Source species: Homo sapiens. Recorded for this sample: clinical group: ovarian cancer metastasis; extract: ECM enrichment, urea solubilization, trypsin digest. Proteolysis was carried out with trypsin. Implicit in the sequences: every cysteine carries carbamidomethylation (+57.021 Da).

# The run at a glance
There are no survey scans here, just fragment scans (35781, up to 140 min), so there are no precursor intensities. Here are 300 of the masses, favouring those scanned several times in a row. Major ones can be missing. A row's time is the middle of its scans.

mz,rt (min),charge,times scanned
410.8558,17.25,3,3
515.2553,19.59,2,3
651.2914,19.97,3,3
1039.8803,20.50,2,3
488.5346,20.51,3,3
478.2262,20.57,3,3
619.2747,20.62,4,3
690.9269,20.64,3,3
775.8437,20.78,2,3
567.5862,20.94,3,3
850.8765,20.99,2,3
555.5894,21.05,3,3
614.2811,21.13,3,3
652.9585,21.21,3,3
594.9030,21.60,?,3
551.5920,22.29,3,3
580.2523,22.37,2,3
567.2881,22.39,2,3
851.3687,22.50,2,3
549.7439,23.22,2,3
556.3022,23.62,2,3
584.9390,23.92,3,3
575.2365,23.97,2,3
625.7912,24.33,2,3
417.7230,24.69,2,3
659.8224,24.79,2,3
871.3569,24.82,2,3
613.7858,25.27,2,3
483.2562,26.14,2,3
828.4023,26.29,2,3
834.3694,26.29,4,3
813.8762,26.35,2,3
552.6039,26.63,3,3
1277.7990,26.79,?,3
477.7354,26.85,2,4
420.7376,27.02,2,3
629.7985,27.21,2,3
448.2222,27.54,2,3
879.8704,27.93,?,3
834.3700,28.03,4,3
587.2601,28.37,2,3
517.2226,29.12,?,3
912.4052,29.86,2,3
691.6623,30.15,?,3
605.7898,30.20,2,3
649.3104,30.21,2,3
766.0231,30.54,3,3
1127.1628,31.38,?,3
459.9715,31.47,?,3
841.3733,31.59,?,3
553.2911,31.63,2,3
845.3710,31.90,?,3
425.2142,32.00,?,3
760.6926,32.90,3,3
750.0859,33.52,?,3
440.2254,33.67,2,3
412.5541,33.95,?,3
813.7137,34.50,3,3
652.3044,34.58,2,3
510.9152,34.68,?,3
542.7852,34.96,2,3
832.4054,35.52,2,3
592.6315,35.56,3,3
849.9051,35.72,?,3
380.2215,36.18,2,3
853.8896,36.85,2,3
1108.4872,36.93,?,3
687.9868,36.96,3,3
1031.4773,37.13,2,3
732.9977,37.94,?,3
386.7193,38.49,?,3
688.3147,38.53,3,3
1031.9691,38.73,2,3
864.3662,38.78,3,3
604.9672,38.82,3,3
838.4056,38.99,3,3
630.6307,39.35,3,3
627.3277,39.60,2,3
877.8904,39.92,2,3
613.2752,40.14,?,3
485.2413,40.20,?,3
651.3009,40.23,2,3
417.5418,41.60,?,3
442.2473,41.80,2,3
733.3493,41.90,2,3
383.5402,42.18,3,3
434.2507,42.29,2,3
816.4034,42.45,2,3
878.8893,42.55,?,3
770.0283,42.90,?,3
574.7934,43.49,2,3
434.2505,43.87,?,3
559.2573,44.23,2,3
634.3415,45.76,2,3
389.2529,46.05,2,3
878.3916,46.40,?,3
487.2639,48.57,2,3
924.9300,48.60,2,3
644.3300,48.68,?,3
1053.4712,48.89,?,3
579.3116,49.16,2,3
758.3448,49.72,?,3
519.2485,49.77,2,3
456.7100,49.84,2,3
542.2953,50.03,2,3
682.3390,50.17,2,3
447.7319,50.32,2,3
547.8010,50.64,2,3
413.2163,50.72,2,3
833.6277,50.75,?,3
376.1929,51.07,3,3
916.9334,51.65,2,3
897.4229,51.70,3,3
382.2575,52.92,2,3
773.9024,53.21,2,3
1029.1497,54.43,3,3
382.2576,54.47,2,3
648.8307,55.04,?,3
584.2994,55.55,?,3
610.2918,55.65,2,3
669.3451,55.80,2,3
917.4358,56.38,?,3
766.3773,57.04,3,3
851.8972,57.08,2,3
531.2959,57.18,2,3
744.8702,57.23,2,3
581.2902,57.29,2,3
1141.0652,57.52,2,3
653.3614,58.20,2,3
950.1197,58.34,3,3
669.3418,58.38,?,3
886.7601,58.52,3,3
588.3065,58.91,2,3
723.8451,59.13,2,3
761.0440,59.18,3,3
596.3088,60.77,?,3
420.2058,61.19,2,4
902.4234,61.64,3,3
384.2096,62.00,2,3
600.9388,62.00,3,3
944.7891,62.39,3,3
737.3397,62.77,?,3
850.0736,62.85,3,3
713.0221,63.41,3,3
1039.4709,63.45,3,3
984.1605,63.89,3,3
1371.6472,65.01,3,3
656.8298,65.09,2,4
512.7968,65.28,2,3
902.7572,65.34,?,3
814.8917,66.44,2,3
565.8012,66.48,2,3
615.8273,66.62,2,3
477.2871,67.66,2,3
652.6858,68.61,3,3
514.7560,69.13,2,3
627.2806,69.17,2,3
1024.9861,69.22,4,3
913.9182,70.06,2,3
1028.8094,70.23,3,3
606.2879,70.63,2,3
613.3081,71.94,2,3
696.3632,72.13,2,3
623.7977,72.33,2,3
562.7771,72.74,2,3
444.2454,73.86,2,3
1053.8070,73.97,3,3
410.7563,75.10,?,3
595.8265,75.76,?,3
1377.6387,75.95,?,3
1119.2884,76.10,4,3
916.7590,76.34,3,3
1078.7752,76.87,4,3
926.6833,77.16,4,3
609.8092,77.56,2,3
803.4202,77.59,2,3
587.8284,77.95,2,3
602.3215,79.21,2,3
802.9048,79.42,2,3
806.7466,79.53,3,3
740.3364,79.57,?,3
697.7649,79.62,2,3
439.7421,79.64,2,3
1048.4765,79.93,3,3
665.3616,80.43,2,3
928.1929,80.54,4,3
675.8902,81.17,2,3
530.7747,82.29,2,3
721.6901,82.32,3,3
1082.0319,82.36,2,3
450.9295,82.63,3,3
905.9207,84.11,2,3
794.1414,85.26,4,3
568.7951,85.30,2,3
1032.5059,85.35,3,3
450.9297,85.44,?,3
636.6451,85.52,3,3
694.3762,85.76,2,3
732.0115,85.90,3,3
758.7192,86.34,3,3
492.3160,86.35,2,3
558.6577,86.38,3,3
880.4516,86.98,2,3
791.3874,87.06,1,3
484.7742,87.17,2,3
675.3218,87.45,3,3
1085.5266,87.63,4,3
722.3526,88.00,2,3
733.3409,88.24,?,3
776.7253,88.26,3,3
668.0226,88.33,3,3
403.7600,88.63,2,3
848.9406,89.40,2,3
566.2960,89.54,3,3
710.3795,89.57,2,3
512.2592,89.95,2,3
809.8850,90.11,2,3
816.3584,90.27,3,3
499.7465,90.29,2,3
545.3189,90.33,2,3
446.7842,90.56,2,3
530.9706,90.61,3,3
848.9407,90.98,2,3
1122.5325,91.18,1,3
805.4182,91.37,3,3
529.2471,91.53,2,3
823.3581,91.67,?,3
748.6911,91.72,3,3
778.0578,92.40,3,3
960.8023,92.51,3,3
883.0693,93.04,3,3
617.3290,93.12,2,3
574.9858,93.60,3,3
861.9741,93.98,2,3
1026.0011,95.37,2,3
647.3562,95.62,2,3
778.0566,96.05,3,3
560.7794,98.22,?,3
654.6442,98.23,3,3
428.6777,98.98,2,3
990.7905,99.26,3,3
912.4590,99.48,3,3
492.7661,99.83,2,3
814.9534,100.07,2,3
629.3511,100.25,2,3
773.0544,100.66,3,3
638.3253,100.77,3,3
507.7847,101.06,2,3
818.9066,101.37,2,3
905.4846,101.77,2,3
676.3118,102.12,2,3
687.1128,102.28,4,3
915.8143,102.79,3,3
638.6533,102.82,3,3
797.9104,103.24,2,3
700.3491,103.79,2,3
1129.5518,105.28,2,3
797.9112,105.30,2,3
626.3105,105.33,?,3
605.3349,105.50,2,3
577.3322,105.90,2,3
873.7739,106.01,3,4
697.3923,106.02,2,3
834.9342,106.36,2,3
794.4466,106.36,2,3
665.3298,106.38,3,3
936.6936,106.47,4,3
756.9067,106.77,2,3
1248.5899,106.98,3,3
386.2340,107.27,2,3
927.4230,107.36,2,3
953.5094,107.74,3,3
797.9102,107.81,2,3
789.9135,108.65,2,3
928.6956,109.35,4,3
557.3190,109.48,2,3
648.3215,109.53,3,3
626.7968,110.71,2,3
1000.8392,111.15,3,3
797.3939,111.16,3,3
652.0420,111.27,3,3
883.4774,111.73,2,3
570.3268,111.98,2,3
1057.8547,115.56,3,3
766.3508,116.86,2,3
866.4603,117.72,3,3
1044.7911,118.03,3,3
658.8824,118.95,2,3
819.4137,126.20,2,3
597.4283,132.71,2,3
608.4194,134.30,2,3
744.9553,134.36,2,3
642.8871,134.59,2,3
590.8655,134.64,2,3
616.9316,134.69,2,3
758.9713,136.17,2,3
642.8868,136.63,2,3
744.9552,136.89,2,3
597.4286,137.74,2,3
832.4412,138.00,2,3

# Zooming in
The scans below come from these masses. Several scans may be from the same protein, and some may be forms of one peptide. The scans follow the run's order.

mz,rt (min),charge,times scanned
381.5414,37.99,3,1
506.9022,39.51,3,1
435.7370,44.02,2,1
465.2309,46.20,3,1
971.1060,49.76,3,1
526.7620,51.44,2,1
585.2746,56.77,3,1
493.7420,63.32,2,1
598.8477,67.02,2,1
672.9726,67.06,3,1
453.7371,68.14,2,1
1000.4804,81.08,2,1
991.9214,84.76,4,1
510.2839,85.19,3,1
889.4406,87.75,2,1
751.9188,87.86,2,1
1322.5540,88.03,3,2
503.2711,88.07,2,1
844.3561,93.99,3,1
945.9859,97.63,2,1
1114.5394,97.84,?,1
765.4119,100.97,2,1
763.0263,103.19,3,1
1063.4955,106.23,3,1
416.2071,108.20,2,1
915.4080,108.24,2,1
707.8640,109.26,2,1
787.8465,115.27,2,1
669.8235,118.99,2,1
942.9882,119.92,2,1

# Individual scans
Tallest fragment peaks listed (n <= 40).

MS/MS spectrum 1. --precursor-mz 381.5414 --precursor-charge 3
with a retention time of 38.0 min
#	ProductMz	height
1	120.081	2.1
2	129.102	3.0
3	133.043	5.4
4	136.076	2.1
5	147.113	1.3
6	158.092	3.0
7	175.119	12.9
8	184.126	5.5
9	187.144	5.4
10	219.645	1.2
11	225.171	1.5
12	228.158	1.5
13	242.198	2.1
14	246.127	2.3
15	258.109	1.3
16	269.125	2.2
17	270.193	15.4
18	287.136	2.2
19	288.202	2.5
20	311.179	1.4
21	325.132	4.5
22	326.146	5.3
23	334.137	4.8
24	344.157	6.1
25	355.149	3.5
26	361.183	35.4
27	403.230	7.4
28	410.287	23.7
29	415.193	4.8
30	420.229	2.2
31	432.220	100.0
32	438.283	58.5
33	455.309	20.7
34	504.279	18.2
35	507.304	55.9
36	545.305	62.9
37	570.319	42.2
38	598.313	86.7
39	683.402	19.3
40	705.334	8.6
Fragment ions: 175.119 [y1]; 361.183 [y3]; 432.220 [y4]; 545.305 [y5]; 705.334 [y6]; 270.193 [b2]; 184.126 [b3^2]; 438.283 [b4]; 219.645 [b4^2]; 598.313 [b5]; 420.229 [b8^2]; 158.092 [y1-NH3]; 287.136 [y2-NH3]; 344.157 [y3-NH3]; 415.193 [y4-NH3]; 242.198 [a2]; 410.287 [a4]; 570.319 [a5]; 258.109 [internal AGE]; 133.043 [Imm-C(cam)]
Candidate peptides: {"RIPACIAGER": 0.99}
Source protein: Neutrophil defensin 3 (DEFA3, P59666) (or a close relative)

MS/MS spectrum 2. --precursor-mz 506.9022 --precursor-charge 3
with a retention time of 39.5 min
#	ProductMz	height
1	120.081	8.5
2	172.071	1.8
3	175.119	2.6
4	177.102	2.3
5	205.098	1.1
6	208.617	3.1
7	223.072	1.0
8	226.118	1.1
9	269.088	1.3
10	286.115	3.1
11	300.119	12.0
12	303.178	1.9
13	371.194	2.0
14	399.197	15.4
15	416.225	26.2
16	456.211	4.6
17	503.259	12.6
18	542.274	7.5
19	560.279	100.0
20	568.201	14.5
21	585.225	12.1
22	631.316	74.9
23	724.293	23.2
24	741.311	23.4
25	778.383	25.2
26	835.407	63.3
Fragment ions: 175.119 [y1]; 303.178 [y3]; 416.225 [y4]; 208.617 [y4^2]; 503.259 [y5]; 560.279 [y6]; 631.316 [y7]; 778.383 [y8]; 835.407 [y9]; 172.071 [b2]; 286.115 [b3]; 585.225 [b6]; 741.311 [b8]; 399.197 [y4-NH3]; 542.274 [y6-H2O]; 269.088 [b3-NH3]; 568.201 [b6-NH3]; 724.293 [b8-NH3]; 177.102 [internal GF-CO]; 205.098 [internal GF]; 300.119 [internal P[Oxidation]GE]; 456.211 [internal P[Oxidation]GEVG]; 120.081 [Imm-F]
Candidate peptides: {"NGNP[Oxidation]GEVGFAGSP[Oxidation]GAR": 0.70, "another sequence or form": 0.30}
Source protein: Collagen alpha-2(V) chain (COL5A2, P05997), if the peptide is right

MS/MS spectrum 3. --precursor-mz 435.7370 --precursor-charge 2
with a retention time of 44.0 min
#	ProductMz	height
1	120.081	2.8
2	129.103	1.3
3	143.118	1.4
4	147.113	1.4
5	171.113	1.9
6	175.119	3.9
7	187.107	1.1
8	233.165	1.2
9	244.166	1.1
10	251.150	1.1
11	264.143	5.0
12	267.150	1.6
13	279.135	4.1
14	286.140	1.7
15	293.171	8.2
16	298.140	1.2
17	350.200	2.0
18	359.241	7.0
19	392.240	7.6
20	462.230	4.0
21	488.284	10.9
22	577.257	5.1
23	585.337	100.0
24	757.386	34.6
Fragment ions: 175.119 [y1]; 359.241 [y3]; 488.284 [y4]; 585.337 [y5]; 293.171 [y5^2]; 757.386 [y7]; 171.113 [b2]; 286.140 [b3]; 143.118 [a2]; 298.140 [internal PEA]
Candidate peptides: {"LGDPEALR": 0.99}
Source protein: Transforming growth factor-beta-induced protein ig-h3 (TGFBI, Q15582)

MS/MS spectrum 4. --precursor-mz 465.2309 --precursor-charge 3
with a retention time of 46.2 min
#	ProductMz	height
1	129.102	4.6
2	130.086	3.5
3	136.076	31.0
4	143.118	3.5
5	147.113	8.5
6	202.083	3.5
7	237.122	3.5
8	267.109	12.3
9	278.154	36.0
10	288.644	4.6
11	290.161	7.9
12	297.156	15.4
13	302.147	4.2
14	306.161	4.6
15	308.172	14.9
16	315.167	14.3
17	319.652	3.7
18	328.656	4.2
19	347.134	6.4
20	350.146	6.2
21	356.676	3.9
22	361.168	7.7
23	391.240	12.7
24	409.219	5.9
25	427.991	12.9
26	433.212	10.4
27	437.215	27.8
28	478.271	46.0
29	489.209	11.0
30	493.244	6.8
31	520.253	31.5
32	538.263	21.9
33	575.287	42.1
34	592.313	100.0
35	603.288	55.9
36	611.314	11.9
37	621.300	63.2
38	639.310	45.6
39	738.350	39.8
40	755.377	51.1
Fragment ions: 147.113 [y1]; 278.154 [y2]; 391.240 [y3]; 478.271 [y4]; 592.313 [y5]; 755.377 [y6]; 308.172 [b3]; 437.215 [b4]; 538.263 [b5]; 639.310 [b6]; 129.102 [y1-H2O]; 130.086 [y1-NH3]; 575.287 [y5-NH3]; 738.350 [y6-NH3]; 603.288 [y10-H2O^2]; 290.161 [b3-H2O]; 520.253 [b5-H2O]; 621.300 [b6-H2O]; 143.118 [a2]; 409.219 [a4]; 611.314 [a6]; 202.083 [internal NS]; 267.109 [internal HE]; 297.156 [internal NSI-H2O]; 315.167 [internal NSI]; 136.076 [Imm-Y]
Candidate peptides: {"GIHETTYNSIMK": 0.99}
Source protein: Actin, aortic smooth muscle (ACTA2, P62736) (or a close relative)

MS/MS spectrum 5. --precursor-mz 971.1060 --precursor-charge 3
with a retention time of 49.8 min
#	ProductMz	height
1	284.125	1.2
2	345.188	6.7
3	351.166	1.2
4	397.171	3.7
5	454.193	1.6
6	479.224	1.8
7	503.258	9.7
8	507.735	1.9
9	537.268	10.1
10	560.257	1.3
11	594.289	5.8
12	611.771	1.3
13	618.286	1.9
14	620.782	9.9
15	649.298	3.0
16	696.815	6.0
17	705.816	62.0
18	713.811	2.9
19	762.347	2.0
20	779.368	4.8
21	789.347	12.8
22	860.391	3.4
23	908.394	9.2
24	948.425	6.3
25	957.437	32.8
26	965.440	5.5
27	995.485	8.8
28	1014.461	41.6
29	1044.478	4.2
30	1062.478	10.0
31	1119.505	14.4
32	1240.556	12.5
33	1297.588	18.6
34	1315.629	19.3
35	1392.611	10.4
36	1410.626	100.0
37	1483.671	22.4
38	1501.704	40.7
Fragment ions: 345.188 [y3]; 503.258 [y5]; 618.286 [y6]; 789.347 [y8]; 860.391 [y9]; 957.437 [y10]; 479.224 [y10^2]; 1014.461 [y11]; 507.735 [y11^2]; 1240.556 [y13]; 620.782 [y13^2]; 1297.588 [y14]; 649.298 [y14^2]; 1410.626 [y15]; 705.816 [y15^2]; 284.125 [b3]; 537.268 [b6]; 594.289 [b7]; 1062.478 [b12]; 1119.505 [b13]; 1315.629 [b15]; 1501.704 [b17]; 611.771 [y13-H2O^2]; 1392.611 [y15-H2O]; 696.815 [y15-H2O^2]; 1044.478 [b12-H2O]; 1483.671 [b17-H2O]; 965.440 [precursor-NH3^3]; 397.171 [internal EP[Oxidation]GP]; 454.193 [internal P[Oxidation]GPEG]
Candidate peptides: {"GP[Oxidation]P[Oxidation]GPVGPP[Oxidation]GSNGPVGEP[Oxidation]GPEGPAGNDGTP[Oxidation]GR": 0.70, "another sequence or form": 0.30}
Source protein: Collagen alpha-2(V) chain (COL5A2, P05997), if the peptide is right

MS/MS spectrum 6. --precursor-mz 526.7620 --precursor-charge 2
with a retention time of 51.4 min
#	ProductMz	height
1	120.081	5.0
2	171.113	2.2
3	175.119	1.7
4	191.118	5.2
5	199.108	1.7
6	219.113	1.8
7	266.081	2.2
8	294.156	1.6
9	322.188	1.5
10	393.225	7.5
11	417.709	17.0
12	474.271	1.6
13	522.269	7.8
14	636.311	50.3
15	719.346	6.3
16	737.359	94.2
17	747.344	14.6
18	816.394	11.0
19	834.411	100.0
Fragment ions: 175.119 [y1]; 322.188 [y2]; 393.225 [y3]; 522.269 [y4]; 636.311 [y5]; 737.359 [y6]; 834.411 [y7]; 417.709 [y7^2]; 219.113 [b2]; 719.346 [y6-H2O]; 816.394 [y7-H2O]; 191.118 [a2]; 171.113 [internal PT-CO]; 199.108 [internal PT]; 120.081 [Imm-F]
Candidate peptides: {"FAPTNEAFR": 0.99}
Source protein: Transforming growth factor-beta-induced protein ig-h3 (TGFBI, Q15582)

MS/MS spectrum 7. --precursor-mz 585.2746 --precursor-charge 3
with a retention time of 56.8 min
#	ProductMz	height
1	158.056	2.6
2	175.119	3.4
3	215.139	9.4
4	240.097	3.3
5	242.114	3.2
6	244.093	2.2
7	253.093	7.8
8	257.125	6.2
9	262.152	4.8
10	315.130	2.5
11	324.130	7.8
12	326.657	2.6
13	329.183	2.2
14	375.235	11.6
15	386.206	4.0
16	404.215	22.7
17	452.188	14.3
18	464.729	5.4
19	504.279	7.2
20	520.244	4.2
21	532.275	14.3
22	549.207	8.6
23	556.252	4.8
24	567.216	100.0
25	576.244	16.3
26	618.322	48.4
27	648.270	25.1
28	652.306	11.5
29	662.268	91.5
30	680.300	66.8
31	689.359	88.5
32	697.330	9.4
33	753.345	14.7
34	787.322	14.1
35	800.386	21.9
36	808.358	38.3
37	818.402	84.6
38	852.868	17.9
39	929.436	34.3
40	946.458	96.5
Fragment ions: 175.119 [y1]; 262.152 [y2]; 375.235 [y3]; 504.279 [y4]; 618.322 [y5]; 689.359 [y6]; 818.402 [y7]; 946.458 [y8]; 253.093 [b2]; 324.130 [b3]; 452.188 [b4]; 567.216 [b5]; 680.300 [b6]; 808.358 [b7]; 800.386 [y7-H2O]; 929.436 [y8-NH3]; 464.729 [y8-H2O^2]; 549.207 [b5-H2O]; 652.306 [a6]; 244.093 [internal QD]; 257.125 [internal QQ]; 315.130 [internal AQD]
Candidate peptides: {"DHAQDLQQEANELSR": 0.99}
Source protein: Laminin subunit alpha-4 (LAMA4, Q16363)

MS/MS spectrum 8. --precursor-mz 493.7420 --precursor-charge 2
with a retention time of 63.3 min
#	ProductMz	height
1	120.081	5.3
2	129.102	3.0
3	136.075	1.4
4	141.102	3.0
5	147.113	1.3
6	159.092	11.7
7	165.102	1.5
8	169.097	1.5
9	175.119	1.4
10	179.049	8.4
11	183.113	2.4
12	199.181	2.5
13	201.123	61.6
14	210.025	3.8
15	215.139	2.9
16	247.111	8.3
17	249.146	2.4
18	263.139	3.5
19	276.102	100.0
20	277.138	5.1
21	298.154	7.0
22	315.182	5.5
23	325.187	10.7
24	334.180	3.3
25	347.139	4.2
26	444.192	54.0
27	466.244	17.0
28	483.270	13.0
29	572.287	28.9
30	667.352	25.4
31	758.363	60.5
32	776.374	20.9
Fragment ions: 179.049 [y1]; 276.102 [y2]; 347.139 [y3]; 444.192 [y4]; 572.287 [y5]; 758.363 [y6]; 201.123 [a2]; 141.102 [internal PA-CO]; 169.097 [internal PA]; 315.182 [internal WK]; 483.270 [internal WKPA]; 159.092 [Imm-W]
Candidate peptides: {"DIWKPAPC": 0.99}
Source protein: Collagen alpha-2(V) chain (COL5A2, P05997)

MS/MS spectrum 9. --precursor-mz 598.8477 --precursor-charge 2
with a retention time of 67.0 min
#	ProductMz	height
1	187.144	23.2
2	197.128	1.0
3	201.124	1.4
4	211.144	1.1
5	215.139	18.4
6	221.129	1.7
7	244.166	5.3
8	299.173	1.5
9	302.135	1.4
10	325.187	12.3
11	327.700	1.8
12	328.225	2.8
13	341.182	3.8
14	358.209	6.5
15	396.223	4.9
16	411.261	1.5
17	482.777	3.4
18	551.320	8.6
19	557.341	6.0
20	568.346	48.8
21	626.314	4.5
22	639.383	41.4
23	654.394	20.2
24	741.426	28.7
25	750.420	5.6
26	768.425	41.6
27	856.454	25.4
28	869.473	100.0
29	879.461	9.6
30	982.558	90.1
Fragment ions: 244.166 [y2]; 358.209 [y3]; 568.346 [y5]; 639.383 [y6]; 768.425 [y7]; 869.473 [y8]; 982.558 [y9]; 215.139 [b2]; 328.225 [b3]; 341.182 [y3-NH3]; 551.320 [y5-NH3]; 750.420 [y7-H2O]; 482.777 [y9-H2O^2]; 197.128 [b2-H2O]; 411.261 [b4-H2O]; 187.144 [a2]; 211.144 [internal PL]; 302.135 [internal TEA]; 325.187 [internal PLN]; 396.223 [internal APLN]
Candidate peptides: {"TLLTEAPLNPK": 0.99}
Source protein: Actin, aortic smooth muscle (ACTA2, P62736) (or a close relative)

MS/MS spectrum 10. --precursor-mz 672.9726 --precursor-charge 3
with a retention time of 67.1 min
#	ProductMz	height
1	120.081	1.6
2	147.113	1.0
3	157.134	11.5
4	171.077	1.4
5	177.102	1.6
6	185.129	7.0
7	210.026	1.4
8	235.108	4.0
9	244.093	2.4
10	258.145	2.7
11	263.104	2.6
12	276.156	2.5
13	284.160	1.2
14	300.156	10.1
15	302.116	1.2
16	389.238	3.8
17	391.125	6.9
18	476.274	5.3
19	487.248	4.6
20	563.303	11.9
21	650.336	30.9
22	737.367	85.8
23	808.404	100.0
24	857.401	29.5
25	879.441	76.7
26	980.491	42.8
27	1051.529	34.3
Fragment ions: 147.113 [y1]; 276.156 [y2]; 389.238 [y3]; 476.274 [y4]; 563.303 [y5]; 650.336 [y6]; 737.367 [y7]; 808.404 [y8]; 879.441 [y9]; 980.491 [y10]; 1051.529 [y11]; 185.129 [b2]; 300.156 [b3]; 258.145 [y2-H2O]; 157.134 [a2]; 235.108 [internal DF-CO]; 244.093 [internal EN]; 263.104 [internal DF]; 391.125 [internal NEM[Oxidation]]; 120.081 [Imm-F]
Candidate peptides: {"ALDFENEM[Oxidation]ATAASSSSLEK": 0.99}
Source protein: Actin, aortic smooth muscle (ACTA2, P62736) (or a close relative)

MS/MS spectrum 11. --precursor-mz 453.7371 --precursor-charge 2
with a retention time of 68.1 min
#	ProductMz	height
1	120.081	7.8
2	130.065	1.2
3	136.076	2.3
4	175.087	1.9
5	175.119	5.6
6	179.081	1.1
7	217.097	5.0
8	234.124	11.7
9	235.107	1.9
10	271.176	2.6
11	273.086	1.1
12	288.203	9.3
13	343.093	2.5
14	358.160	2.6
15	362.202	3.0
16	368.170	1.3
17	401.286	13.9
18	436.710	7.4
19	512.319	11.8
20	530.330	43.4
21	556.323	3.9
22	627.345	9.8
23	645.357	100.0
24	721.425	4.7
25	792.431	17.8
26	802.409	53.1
Fragment ions: 175.119 [y1]; 288.203 [y2]; 401.286 [y3]; 530.330 [y4]; 645.357 [y5]; 792.431 [y6]; 271.176 [y2-NH3]; 512.319 [y4-H2O]; 627.345 [y5-H2O]; 234.124 [a2]; 358.160 [internal DEI]; 120.081 [Imm-F]
Candidate peptides: {"NFDEILR": 0.99}
Source protein: Peroxiredoxin-6 (PRDX6, P30041)

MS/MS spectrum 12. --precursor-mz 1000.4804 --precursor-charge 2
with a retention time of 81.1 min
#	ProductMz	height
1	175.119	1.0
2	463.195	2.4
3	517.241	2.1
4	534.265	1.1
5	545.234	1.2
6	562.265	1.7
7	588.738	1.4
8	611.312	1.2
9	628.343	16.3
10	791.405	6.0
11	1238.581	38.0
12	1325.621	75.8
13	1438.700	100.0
Fragment ions: 175.119 [y1]; 628.343 [y6]; 791.405 [y7]; 1238.581 [y12]; 1325.621 [y13]; 1438.700 [y14]; 463.195 [b4]; 562.265 [b5]; 611.312 [y6-NH3]; 545.234 [b5-NH3]; 534.265 [a5]
Candidate peptides: {"YANNVLSGGTTMYPGIADR": 0.90}
Source protein: Actin, aortic smooth muscle (ACTA2, P62736) (or a close relative)

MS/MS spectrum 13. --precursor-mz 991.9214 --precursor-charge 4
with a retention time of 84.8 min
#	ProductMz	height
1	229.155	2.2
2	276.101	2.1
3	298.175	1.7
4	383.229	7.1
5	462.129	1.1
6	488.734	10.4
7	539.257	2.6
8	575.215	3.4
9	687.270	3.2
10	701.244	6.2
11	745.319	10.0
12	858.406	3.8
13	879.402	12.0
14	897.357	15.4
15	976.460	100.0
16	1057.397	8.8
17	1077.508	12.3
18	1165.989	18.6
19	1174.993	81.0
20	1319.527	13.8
Fragment ions: 879.402 [y9]; 976.460 [y10]; 488.734 [y10^2]; 1077.508 [y11]; 539.257 [y11^2]; 1174.993 [y22^2]; 745.319 [b6]; 858.406 [b7]; 1319.527 [b11]; 1165.989 [y22-H2O^2]; 298.175 [internal PVT]; 462.129 [internal DCAD]
Candidate peptides: {"IECQDVLDCADPVTPPGECCPVCSQTPGGGNTNFGR": 0.60, "another sequence or form": 0.40}
Source protein: Collagen alpha-2(V) chain (COL5A2, P05997), if the peptide is right

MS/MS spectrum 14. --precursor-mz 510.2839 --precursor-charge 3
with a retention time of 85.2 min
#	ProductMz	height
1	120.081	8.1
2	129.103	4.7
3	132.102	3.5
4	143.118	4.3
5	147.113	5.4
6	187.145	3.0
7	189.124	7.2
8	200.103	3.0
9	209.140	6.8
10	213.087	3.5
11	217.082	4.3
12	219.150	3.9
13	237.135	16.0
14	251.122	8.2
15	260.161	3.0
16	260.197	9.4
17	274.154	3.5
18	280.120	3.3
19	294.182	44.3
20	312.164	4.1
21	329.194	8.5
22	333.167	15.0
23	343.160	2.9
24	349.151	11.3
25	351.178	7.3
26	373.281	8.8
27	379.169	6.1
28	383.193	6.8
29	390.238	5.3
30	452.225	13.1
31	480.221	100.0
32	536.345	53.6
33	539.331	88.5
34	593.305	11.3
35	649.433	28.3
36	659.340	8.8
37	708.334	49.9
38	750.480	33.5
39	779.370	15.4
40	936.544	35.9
Fragment ions: 147.113 [y1]; 260.197 [y2]; 373.281 [y3]; 187.145 [y3^2]; 536.345 [y4]; 649.433 [y5]; 750.480 [y6]; 936.544 [y8]; 237.135 [b2]; 351.178 [b3]; 480.221 [b4]; 593.305 [b5]; 708.334 [b6]; 779.370 [b7]; 129.103 [y1-H2O]; 260.161 [y4-NH3^2]; 333.167 [b3-H2O]; 209.140 [a2]; 452.225 [a4]; 343.160 [internal VNE]; 390.238 [internal IYL]
Candidate peptides: {"HVNEIN[Deamidated]ATIYLLK": 0.99}
Source protein: Laminin subunit alpha-4 (LAMA4, Q16363)

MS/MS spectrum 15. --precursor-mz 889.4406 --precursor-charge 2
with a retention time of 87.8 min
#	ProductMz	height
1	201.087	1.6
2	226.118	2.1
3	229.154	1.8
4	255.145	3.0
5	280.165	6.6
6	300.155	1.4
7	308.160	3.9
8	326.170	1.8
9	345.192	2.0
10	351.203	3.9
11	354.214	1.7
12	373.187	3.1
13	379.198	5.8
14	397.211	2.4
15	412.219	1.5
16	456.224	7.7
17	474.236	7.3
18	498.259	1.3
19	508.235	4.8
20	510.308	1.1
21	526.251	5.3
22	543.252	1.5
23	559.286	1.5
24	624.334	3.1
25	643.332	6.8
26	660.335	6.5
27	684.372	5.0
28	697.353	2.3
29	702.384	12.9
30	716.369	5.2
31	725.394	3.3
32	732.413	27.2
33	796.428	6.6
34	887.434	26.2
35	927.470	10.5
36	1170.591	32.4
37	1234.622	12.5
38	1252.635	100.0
Fragment ions: 255.145 [y2]; 354.214 [y3]; 510.308 [y5]; 725.394 [y7]; 796.428 [y8]; 927.470 [y9]; 1252.635 [y12]; 326.170 [b3]; 397.211 [b4]; 526.251 [b5]; 1234.622 [y12-H2O]; 308.160 [b3-H2O]; 379.198 [b4-H2O]; 508.235 [b5-H2O]; 498.259 [a5]; 201.087 [internal AE]; 300.155 [internal VAE]
Candidate peptides: {"EPVAEPDIMATNGVVHV": 0.99}
Source protein: Transforming growth factor-beta-induced protein ig-h3 (TGFBI, Q15582)

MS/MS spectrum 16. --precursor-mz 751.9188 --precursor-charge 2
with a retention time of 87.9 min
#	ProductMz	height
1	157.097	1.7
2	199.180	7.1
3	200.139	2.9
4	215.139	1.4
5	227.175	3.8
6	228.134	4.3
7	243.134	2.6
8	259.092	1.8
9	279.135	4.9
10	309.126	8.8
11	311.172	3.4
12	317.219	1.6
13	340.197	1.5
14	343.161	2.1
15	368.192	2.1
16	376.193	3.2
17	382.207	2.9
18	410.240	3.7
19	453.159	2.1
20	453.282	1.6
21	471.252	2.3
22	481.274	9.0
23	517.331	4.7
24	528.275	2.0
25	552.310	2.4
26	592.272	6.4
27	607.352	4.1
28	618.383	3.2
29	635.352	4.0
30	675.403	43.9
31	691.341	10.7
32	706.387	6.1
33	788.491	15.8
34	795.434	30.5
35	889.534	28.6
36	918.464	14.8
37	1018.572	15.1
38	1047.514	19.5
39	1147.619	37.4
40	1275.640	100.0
Fragment ions: 317.219 [y3]; 517.331 [y5]; 618.383 [y6]; 675.403 [y7]; 788.491 [y8]; 889.534 [y9]; 1018.572 [y10]; 1147.619 [y11]; 227.175 [b2]; 199.180 [a2]
Candidate peptides: {"LLEEETLGTSLGLK": 0.99}
Source protein: Torsin-1A-interacting protein 1 (TOR1AIP1, Q5JTV8)

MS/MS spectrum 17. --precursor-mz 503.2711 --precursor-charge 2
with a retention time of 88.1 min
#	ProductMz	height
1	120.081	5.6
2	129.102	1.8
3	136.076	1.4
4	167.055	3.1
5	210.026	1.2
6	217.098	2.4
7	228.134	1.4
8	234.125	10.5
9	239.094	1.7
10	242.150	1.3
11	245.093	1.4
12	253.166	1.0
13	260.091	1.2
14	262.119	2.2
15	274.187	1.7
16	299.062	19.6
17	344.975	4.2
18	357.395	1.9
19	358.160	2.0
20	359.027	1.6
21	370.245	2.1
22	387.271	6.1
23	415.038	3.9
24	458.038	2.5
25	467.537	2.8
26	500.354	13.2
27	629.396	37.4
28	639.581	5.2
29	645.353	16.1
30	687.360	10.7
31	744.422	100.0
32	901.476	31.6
Compared with scan 11, the neutral mass is about 99.07 Da heavier. Moved by the same mass: scan 11's y1 to 274.187 (y2 here), y2 to 387.271 (y3 here), y3 to 500.354 (y4 here), y4 to 629.396 (y5 here), y5 to 744.422 (y6 here).
Fragment ions: 274.187 [y2]; 387.271 [y3]; 500.354 [y4]; 629.396 [y5]; 744.422 [y6]; 262.119 [b2]; 370.245 [y3-NH3]; 245.093 [b2-NH3]; 234.125 [a2]; 358.160 [internal DEI]; 120.081 [Imm-F]
Candidate peptides: {"NFDEILRV": 0.99}
Source protein: Peroxiredoxin-6 (PRDX6, P30041)

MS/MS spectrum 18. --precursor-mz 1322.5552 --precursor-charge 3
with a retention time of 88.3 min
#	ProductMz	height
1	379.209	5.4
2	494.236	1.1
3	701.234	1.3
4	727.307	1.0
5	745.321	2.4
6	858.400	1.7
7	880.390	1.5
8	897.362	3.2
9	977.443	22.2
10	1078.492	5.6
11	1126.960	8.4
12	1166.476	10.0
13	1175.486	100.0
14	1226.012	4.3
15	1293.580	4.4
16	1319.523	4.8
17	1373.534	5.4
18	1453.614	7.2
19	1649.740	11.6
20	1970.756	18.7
Fragment ions: 379.209 [y3]; 494.236 [y4]; 880.390 [y9]; 977.443 [y10]; 1078.492 [y11]; 1293.580 [y13]; 1453.614 [y14]; 727.307 [y14^2]; 1649.740 [y16]; 1126.960 [y21^2]; 1175.486 [y22^2]; 1226.012 [y23^2]; 745.321 [b6]; 858.400 [b7]; 1319.523 [b11]; 1166.476 [y22-H2O^2]; 701.234 [internal PPGECC]
Candidate peptides: {"IECQDVLDCADPVTPPGECCPVCSQTPGGGNTN[Deamidated]FGR": 0.85, "another sequence or form": 0.15}
Source protein: Collagen alpha-2(V) chain (COL5A2, P05997)

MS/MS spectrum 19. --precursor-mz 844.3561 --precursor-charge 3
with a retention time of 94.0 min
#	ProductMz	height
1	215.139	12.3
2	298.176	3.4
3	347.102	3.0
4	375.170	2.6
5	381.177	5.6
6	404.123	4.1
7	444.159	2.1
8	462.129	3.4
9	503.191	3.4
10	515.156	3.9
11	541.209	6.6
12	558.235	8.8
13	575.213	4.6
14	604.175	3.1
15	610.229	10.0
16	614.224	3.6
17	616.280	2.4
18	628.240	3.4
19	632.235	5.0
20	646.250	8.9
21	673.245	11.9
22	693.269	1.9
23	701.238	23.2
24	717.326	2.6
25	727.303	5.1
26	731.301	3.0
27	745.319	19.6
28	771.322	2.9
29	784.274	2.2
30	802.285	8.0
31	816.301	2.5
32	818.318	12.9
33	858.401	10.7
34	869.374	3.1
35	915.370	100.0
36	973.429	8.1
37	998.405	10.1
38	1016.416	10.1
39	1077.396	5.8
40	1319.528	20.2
Compared with scan 18, this peptide measures about 1434.60 Da lighter. Shared peaks include that scan's b6, b7 and b11. Moved by the same mass: scan 18's y16 to 215.139 (y2 here).
Fragment ions: 215.139 [y2]; 375.170 [y3]; 818.318 [y7]; 915.370 [y8]; 1016.416 [y9]; 646.250 [b5]; 745.319 [b6]; 858.401 [b7]; 973.429 [b8]; 1319.528 [b11]; 998.405 [y9-H2O]; 628.240 [b5-H2O]; 727.303 [b6-H2O]; 717.326 [a6]; 298.176 [internal PVT]; 347.102 [internal DCA]; 381.177 [internal PPGE]; 404.123 [internal CQD]; 462.129 [internal DCAD]; 503.191 [internal CQDV]; 541.209 [internal PPGEC]; 701.238 [internal PPGECC]
Candidate peptides: {"IECQDVLDCADPVTPPGECCPV": 0.90}
Source protein: Collagen alpha-2(V) chain (COL5A2, P05997)

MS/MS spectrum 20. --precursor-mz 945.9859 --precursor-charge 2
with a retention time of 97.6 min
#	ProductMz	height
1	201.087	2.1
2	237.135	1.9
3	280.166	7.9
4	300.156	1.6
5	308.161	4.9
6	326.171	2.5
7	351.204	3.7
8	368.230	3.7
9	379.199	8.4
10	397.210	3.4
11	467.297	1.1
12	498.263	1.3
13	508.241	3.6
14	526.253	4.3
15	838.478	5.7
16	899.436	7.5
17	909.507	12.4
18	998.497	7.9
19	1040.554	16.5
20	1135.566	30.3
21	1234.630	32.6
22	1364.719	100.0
Against scan 15, this peptide measures about 113.09 Da heavier. Recurring here: scan 15's b3, b4 and b5. Moved by the same mass: that scan's y2 to 368.230 (y3 here), y3 to 467.297 (y4 here), y7 to 838.478 (y8 here), y8 to 909.507 (y9 here), y9 to 1040.554 (y10 here).
Fragment ions: 368.230 [y3]; 467.297 [y4]; 838.478 [y8]; 909.507 [y9]; 1040.554 [y10]; 326.171 [b3]; 397.210 [b4]; 526.253 [b5]; 308.161 [b3-H2O]; 379.199 [b4-H2O]; 508.241 [b5-H2O]; 300.156 [internal VAE]
Candidate peptides: {"EPVAEPDIMATNGVVHVI": 0.90}
Source protein: Transforming growth factor-beta-induced protein ig-h3 (TGFBI, Q15582)

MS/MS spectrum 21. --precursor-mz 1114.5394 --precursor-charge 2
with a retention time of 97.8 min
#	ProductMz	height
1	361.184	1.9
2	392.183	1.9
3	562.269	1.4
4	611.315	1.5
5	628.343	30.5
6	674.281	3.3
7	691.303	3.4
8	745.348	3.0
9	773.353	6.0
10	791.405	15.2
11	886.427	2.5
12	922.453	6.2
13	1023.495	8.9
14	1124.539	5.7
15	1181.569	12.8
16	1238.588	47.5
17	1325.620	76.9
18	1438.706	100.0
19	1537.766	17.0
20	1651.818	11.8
Compared with scan 12, the neutral mass is about 228.12 Da heavier. Recurring here: scan 12's y6, y7, y12, y13 and y14. Moved by the same mass: scan 12's b4 to 691.303 (b6 here).
Fragment ions: 361.184 [y3]; 628.343 [y6]; 791.405 [y7]; 922.453 [y8]; 1023.495 [y9]; 1124.539 [y10]; 1181.569 [y11]; 1238.588 [y12]; 1325.620 [y13]; 1438.706 [y14]; 1537.766 [y15]; 1651.818 [y16]; 392.183 [b3]; 691.303 [b6]; 611.315 [y6-NH3]; 674.281 [b6-NH3]; 773.353 [b7-NH3]; 886.427 [b8-NH3]
Candidate peptides: {"DLYANNVLSGGTTMYPGIADR": 0.99}
Source protein: Actin, aortic smooth muscle (ACTA2, P62736) (or a close relative)

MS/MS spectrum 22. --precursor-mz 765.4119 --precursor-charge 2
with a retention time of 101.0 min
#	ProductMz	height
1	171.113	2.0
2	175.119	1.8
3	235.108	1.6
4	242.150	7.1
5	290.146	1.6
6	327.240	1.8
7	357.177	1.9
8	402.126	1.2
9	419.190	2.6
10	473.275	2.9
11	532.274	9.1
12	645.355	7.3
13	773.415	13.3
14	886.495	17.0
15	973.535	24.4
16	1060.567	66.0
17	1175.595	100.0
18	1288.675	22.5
Fragment ions: 175.119 [y1]; 290.146 [y2]; 419.190 [y3]; 532.274 [y4]; 645.355 [y5]; 773.415 [y6]; 886.495 [y7]; 973.535 [y8]; 1060.567 [y9]; 1175.595 [y10]; 1288.675 [y11]; 171.113 [b2]; 242.150 [b3]; 357.177 [internal GALN[Deamidated]]
Candidate peptides: {"LGALN[Deamidated]SSLQLLEDR": 0.99}
Source protein: EMILIN-1 (EMILIN1, Q9Y6C2)

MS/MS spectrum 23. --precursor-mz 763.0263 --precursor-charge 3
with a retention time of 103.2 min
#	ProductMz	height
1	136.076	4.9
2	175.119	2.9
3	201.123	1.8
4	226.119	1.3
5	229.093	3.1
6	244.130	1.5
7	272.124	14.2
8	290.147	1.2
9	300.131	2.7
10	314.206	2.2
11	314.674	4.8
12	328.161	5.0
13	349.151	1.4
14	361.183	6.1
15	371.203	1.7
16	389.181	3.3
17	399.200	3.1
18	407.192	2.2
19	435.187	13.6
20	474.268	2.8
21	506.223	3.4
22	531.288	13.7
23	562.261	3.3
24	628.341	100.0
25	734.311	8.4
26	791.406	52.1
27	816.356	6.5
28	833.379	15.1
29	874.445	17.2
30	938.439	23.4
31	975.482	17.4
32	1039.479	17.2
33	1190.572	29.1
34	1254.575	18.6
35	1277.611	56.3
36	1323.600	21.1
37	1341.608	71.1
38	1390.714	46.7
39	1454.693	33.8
Fragment ions: 175.119 [y1]; 290.147 [y2]; 361.183 [y3]; 474.268 [y4]; 531.288 [y5]; 628.341 [y6]; 314.674 [y6^2]; 791.406 [y7]; 938.439 [y8]; 1039.479 [y9]; 1254.575 [y12]; 1341.608 [y13]; 1454.693 [y14]; 272.124 [b2]; 435.187 [b3]; 506.223 [b4]; 734.311 [b6]; 833.379 [b7]; 874.445 [y8-CH4SO]; 975.482 [y9-CH4SO]; 562.261 [y10-NH3^2]; 1190.572 [y12-CH4SO]; 1277.611 [y13-CH4SO]; 1323.600 [y13-H2O]; 816.356 [b7-NH3]; 244.130 [a2]; 407.192 [a3]; 201.123 [internal LS]; 229.093 [internal NN]; 300.131 [internal ANN]; 328.161 [internal NNV]; 349.151 [internal YAN]; 399.200 [internal ANNV]; 136.076 [Imm-Y]
Candidate peptides: {"[Carbamyl]-DLYANNVLSGGTTM[Oxidation]YPGIADR": 0.50, "another sequence or form": 0.50}
Source protein: Actin, aortic smooth muscle (ACTA2, P62736) (or a close relative), if the peptide is right

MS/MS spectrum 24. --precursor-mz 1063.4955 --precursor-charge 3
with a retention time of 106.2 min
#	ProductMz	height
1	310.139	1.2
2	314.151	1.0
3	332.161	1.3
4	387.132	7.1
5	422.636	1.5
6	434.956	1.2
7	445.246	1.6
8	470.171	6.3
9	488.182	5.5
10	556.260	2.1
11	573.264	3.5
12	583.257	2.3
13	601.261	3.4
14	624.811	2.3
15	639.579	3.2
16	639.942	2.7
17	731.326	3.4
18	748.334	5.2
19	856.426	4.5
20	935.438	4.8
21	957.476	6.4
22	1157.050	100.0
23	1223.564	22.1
Fragment ions: 856.426 [y7]; 957.476 [y8]; 1223.564 [y10]; 1157.050 [y21^2]; 387.132 [b3]; 488.182 [b4]; 601.261 [b5]; 748.334 [b6]; 470.171 [b4-H2O]; 583.257 [b5-H2O]; 314.151 [internal PSF-H2O]; 332.161 [internal PSF]; 445.246 [internal PSFI]
Candidate peptides: {"CPETLFQPSFIGMESAGIHETTYNSIMK": 0.90}
Source protein: Actin, aortic smooth muscle (ACTA2, P62736) (or a close relative)

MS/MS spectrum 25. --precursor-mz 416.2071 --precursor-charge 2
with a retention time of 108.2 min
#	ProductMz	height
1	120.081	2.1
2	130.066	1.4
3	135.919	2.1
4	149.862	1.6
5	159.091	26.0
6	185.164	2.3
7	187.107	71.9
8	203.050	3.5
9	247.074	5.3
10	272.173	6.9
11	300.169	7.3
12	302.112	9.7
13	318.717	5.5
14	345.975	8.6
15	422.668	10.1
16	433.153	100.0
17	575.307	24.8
Fragment ions: 187.107 [y2]; 247.074 [b2]; 433.153 [b3]; 272.173 [internal WL-CO]; 300.169 [internal WL]; 302.112 [internal DW]; 159.091 [Imm-W]
Candidate peptides: {"MDWLVPA": 0.60, "another sequence or form": 0.40}
Source protein: Vitronectin (VTN, P04004), if the peptide is right

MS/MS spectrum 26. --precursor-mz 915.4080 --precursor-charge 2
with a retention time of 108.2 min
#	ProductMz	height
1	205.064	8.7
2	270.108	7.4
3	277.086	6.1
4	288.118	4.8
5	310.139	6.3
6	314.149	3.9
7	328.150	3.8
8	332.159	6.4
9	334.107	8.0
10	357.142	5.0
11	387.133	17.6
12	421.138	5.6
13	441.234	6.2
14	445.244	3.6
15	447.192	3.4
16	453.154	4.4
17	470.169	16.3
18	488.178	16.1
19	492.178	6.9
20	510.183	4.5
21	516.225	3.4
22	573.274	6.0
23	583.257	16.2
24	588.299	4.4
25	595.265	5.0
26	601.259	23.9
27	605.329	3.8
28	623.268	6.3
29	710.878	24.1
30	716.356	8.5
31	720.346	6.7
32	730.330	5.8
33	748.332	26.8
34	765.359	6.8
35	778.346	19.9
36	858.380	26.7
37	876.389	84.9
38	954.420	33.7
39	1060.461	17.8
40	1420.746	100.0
Against scan 24, the neutral mass is about 1358.66 Da lighter. The peaks in common include that scan's b3, b4, b5 and b6.
Fragment ions: 510.183 [y5]; 623.268 [y6]; 954.420 [y9]; 387.133 [b3]; 488.178 [b4]; 601.259 [b5]; 748.332 [b6]; 876.389 [b7]; 1060.461 [b9]; 288.118 [y3-H2O]; 492.178 [y5-H2O]; 470.169 [b4-H2O]; 583.257 [b5-H2O]; 730.330 [b6-H2O]; 858.380 [b7-H2O]; 205.064 [internal GM[Oxidation]]; 277.086 [internal M[Oxidation]E]; 310.139 [internal PET-H2O]; 314.149 [internal PSF-H2O]; 328.150 [internal PET]; 332.159 [internal PSF]; 334.107 [internal GM[Oxidation]E]; 421.138 [internal GM[Oxidation]ES]; 441.234 [internal PETL]; 445.244 [internal PSFI]; 447.192 [internal IGM[Oxidation]E]; 588.299 [internal PETLF]; 716.356 [internal PETLFQ]
Candidate peptides: {"CPETLFQPSFIGM[Oxidation]ESA": 0.99}
Source protein: Actin, aortic smooth muscle (ACTA2, P62736) (or a close relative)

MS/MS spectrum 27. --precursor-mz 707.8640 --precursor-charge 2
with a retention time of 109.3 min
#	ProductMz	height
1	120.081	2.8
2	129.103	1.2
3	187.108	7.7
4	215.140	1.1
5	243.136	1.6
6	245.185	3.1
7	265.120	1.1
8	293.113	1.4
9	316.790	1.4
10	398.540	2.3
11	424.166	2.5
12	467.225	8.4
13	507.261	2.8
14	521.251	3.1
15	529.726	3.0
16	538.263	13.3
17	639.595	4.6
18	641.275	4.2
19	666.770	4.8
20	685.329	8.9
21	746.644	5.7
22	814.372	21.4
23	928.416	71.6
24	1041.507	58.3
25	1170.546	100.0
Fragment ions: 245.185 [y2]; 467.225 [b4]; 538.263 [b5]; 685.329 [b6]; 814.372 [b7]; 928.416 [b8]; 1041.507 [b9]; 521.251 [b9^2]; 1170.546 [b10]; 215.140 [internal LE-CO]; 243.136 [internal LE]; 120.081 [Imm-F]
Candidate peptides: {"TDLHAFENLEII": 0.99}
Source protein: Epidermal growth factor receptor (EGFR, P00533)

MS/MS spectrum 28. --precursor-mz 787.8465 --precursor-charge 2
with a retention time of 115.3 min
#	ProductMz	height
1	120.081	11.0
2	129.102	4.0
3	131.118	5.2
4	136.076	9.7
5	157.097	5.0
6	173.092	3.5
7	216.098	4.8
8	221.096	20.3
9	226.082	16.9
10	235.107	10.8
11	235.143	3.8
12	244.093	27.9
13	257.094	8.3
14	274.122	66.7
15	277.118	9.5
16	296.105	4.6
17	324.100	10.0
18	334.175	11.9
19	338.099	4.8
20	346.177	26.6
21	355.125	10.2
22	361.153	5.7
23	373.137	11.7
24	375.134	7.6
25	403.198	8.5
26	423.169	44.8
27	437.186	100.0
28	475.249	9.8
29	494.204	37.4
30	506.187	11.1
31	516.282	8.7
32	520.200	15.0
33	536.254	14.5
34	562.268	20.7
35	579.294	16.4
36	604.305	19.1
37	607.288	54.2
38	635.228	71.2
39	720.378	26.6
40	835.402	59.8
Fragment ions: 221.096 [y2]; 274.122 [b2]; 437.186 [b3]; 536.254 [b4]; 607.288 [b5]; 720.378 [b6]; 835.402 [b7]; 579.294 [a5]; 216.098 [internal EN-CO]; 226.082 [internal EN-H2O]; 244.093 [internal EN]; 277.118 [internal FE]; 296.105 [internal CY-CO]; 324.100 [internal CY]; 334.175 [internal YVA]; 355.125 [internal ENE-H2O]; 373.137 [internal ENE]; 375.134 [internal NEM]; 423.169 [internal CYV]; 494.204 [internal CYVA]; 506.187 [internal DFEN]; 120.081 [Imm-F]; 136.076 [Imm-Y]
Candidate peptides: {"LCYVALDFENEMA": 0.99}
Source protein: Actin, aortic smooth muscle (ACTA2, P62736) (or a close relative)

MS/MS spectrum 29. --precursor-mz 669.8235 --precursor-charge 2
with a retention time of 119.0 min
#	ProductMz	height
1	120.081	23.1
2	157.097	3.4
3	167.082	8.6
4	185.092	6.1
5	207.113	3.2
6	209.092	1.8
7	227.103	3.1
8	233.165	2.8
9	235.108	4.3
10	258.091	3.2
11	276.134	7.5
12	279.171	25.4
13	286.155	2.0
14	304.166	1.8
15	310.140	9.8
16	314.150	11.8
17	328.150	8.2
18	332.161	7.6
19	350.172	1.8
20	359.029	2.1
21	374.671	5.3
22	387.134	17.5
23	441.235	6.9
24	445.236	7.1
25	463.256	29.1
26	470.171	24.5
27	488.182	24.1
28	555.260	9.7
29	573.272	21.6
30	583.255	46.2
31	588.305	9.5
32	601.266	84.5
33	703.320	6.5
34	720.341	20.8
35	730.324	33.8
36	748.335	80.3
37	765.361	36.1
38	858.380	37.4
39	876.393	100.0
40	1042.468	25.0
Against scan 24, this peptide measures about 1849.83 Da lighter. Shared peaks include that scan's b3, b4, b5 and b6.
Fragment ions: 279.171 [y2]; 463.256 [y4]; 258.091 [b2]; 387.134 [b3]; 488.182 [b4]; 601.266 [b5]; 748.335 [b6]; 876.393 [b7]; 470.171 [b4-H2O]; 583.255 [b5-H2O]; 730.324 [b6-H2O]; 858.380 [b7-H2O]; 1042.468 [b9-H2O]; 573.272 [a5]; 720.341 [a6]; 157.097 [internal PS-CO]; 167.082 [internal PS-H2O]; 185.092 [internal PS]; 207.113 [internal SF-CO]; 209.092 [internal PE-H2O]; 227.103 [internal PE]; 235.108 [internal SF]; 276.134 [internal FQ]; 310.140 [internal PET-H2O]; 314.150 [internal PSF-H2O]; 328.150 [internal PET]; 332.161 [internal PSF]; 441.235 [internal PETL]; 588.305 [internal PETLF]; 120.081 [Imm-F]
Candidate peptides: {"CPETLFQPSFI": 0.99}
Source protein: Actin, aortic smooth muscle (ACTA2, P62736) (or a close relative)

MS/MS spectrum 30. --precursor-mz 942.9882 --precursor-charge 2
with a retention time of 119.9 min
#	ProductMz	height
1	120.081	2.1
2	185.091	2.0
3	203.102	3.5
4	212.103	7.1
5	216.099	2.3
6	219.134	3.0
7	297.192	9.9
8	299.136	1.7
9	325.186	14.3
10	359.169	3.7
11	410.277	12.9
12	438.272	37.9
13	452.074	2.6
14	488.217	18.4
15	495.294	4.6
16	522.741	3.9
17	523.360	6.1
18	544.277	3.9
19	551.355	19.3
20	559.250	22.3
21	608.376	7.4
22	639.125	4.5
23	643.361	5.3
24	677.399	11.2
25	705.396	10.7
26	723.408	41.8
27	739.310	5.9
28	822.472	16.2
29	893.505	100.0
Fragment ions: 219.134 [y2]; 212.103 [b3]; 325.186 [b4]; 438.272 [b5]; 551.355 [b6]; 608.376 [b7]; 723.408 [b8]; 822.472 [b9]; 893.505 [b10]; 705.396 [b8-H2O]; 297.192 [a4]; 410.277 [a5]; 523.360 [a6]; 185.091 [internal TT-H2O]; 203.102 [internal TT]; 216.099 [internal NT]; 359.169 [internal PNF]; 488.217 [internal PNFE]; 559.250 [internal PNFEA]; 120.081 [Imm-F]
Candidate peptides: {"PGGLLLGDVAPNFEANTTV": 0.99}
Source protein: Peroxiredoxin-6 (PRDX6, P30041)

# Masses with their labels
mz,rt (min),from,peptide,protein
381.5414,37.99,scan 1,RIPACIAGER,DEFA3 (or a close relative)
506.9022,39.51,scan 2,NGNP[Oxidation]GEVGFAGSP[Oxidation]GAR (uncertain),"COL5A2, if the peptide is right"
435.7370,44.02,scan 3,LGDPEALR,TGFBI
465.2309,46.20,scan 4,GIHETTYNSIMK,ACTA2 (or a close relative)
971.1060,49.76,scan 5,GP[Oxidation]P[Oxidation]GPVGPP[Oxidation]GSNGPVGEP[Oxidation]GPEGPAGNDGTP[Oxidation]GR (uncertain),"COL5A2, if the peptide is right"
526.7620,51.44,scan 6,FAPTNEAFR,TGFBI
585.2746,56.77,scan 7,DHAQDLQQEANELSR,LAMA4
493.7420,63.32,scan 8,DIWKPAPC,COL5A2
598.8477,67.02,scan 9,TLLTEAPLNPK,ACTA2 (or a close relative)
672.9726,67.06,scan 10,ALDFENEM[Oxidation]ATAASSSSLEK,ACTA2 (or a close relative)
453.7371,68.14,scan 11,NFDEILR,PRDX6
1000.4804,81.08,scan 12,YANNVLSGGTTMYPGIADR,ACTA2 (or a close relative)
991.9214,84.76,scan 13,IECQDVLDCADPVTPPGECCPVCSQTPGGGNTNFGR (uncertain),"COL5A2, if the peptide is right"
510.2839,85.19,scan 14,HVNEIN[Deamidated]ATIYLLK,LAMA4
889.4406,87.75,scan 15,EPVAEPDIMATNGVVHV,TGFBI
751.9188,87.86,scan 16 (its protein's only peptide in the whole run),LLEEETLGTSLGLK,TOR1AIP1 (rests on one peptide)
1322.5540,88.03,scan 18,IECQDVLDCADPVTPPGECCPVCSQTPGGGNTN[Deamidated]FGR,COL5A2
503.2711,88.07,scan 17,NFDEILRV,PRDX6
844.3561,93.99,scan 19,IECQDVLDCADPVTPPGECCPV,COL5A2
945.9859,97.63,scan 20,EPVAEPDIMATNGVVHVI,TGFBI
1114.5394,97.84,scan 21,DLYANNVLSGGTTMYPGIADR,ACTA2 (or a close relative)
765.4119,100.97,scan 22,LGALN[Deamidated]SSLQLLEDR,EMILIN1
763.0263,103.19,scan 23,[Carbamyl]-DLYANNVLSGGTTM[Oxidation]YPGIADR (only a guess),"ACTA2 (or a close relative), if the peptide is right"
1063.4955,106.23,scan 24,CPETLFQPSFIGMESAGIHETTYNSIMK,ACTA2 (or a close relative)
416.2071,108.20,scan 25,MDWLVPA (uncertain),"VTN, if the peptide is right"
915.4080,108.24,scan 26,CPETLFQPSFIGM[Oxidation]ESA,ACTA2 (or a close relative)
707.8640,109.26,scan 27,TDLHAFENLEII,EGFR
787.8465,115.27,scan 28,LCYVALDFENEMA,ACTA2 (or a close relative)
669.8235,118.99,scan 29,CPETLFQPSFI,ACTA2 (or a close relative)
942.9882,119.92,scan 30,PGGLLLGDVAPNFEANTTV,PRDX6

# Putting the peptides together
- Scans 3, 6, 15 and 20: 4 peptides of Transforming growth factor-beta-induced protein ig-h3 (TGFBI, Q15582). These scans cover residues 297-304, 540-548 and 611-628 of its 683 residues.
- Scans 4, 9, 10, 12, 21, 24, 26, 28 and 29: 9 peptides of Actin, aortic smooth muscle (ACTA2, P62736). These scans cover residues 105-115, 218-240, 259-286 and 294-314 of its 377 residues. Each could also come from a close relative. Scan 23 may belong here too.
- Scans 7 and 14: 2 peptides of Laminin subunit alpha-4 (LAMA4, Q16363). These scans cover residues 310-322 and 592-606 of its 1823 residues.
- Scans 8, 18 and 19: 3 peptides of Collagen alpha-2(V) chain (COL5A2, P05997). These scans cover residues 52-59 and 74-109 of its 1499 residues. Scans 2, 5 and 13 may belong here too.
- Scans 11, 17 and 30: 3 peptides of Peroxiredoxin-6 (PRDX6, P30041). These scans cover residues 2-20 and 156-163 of its 224 residues.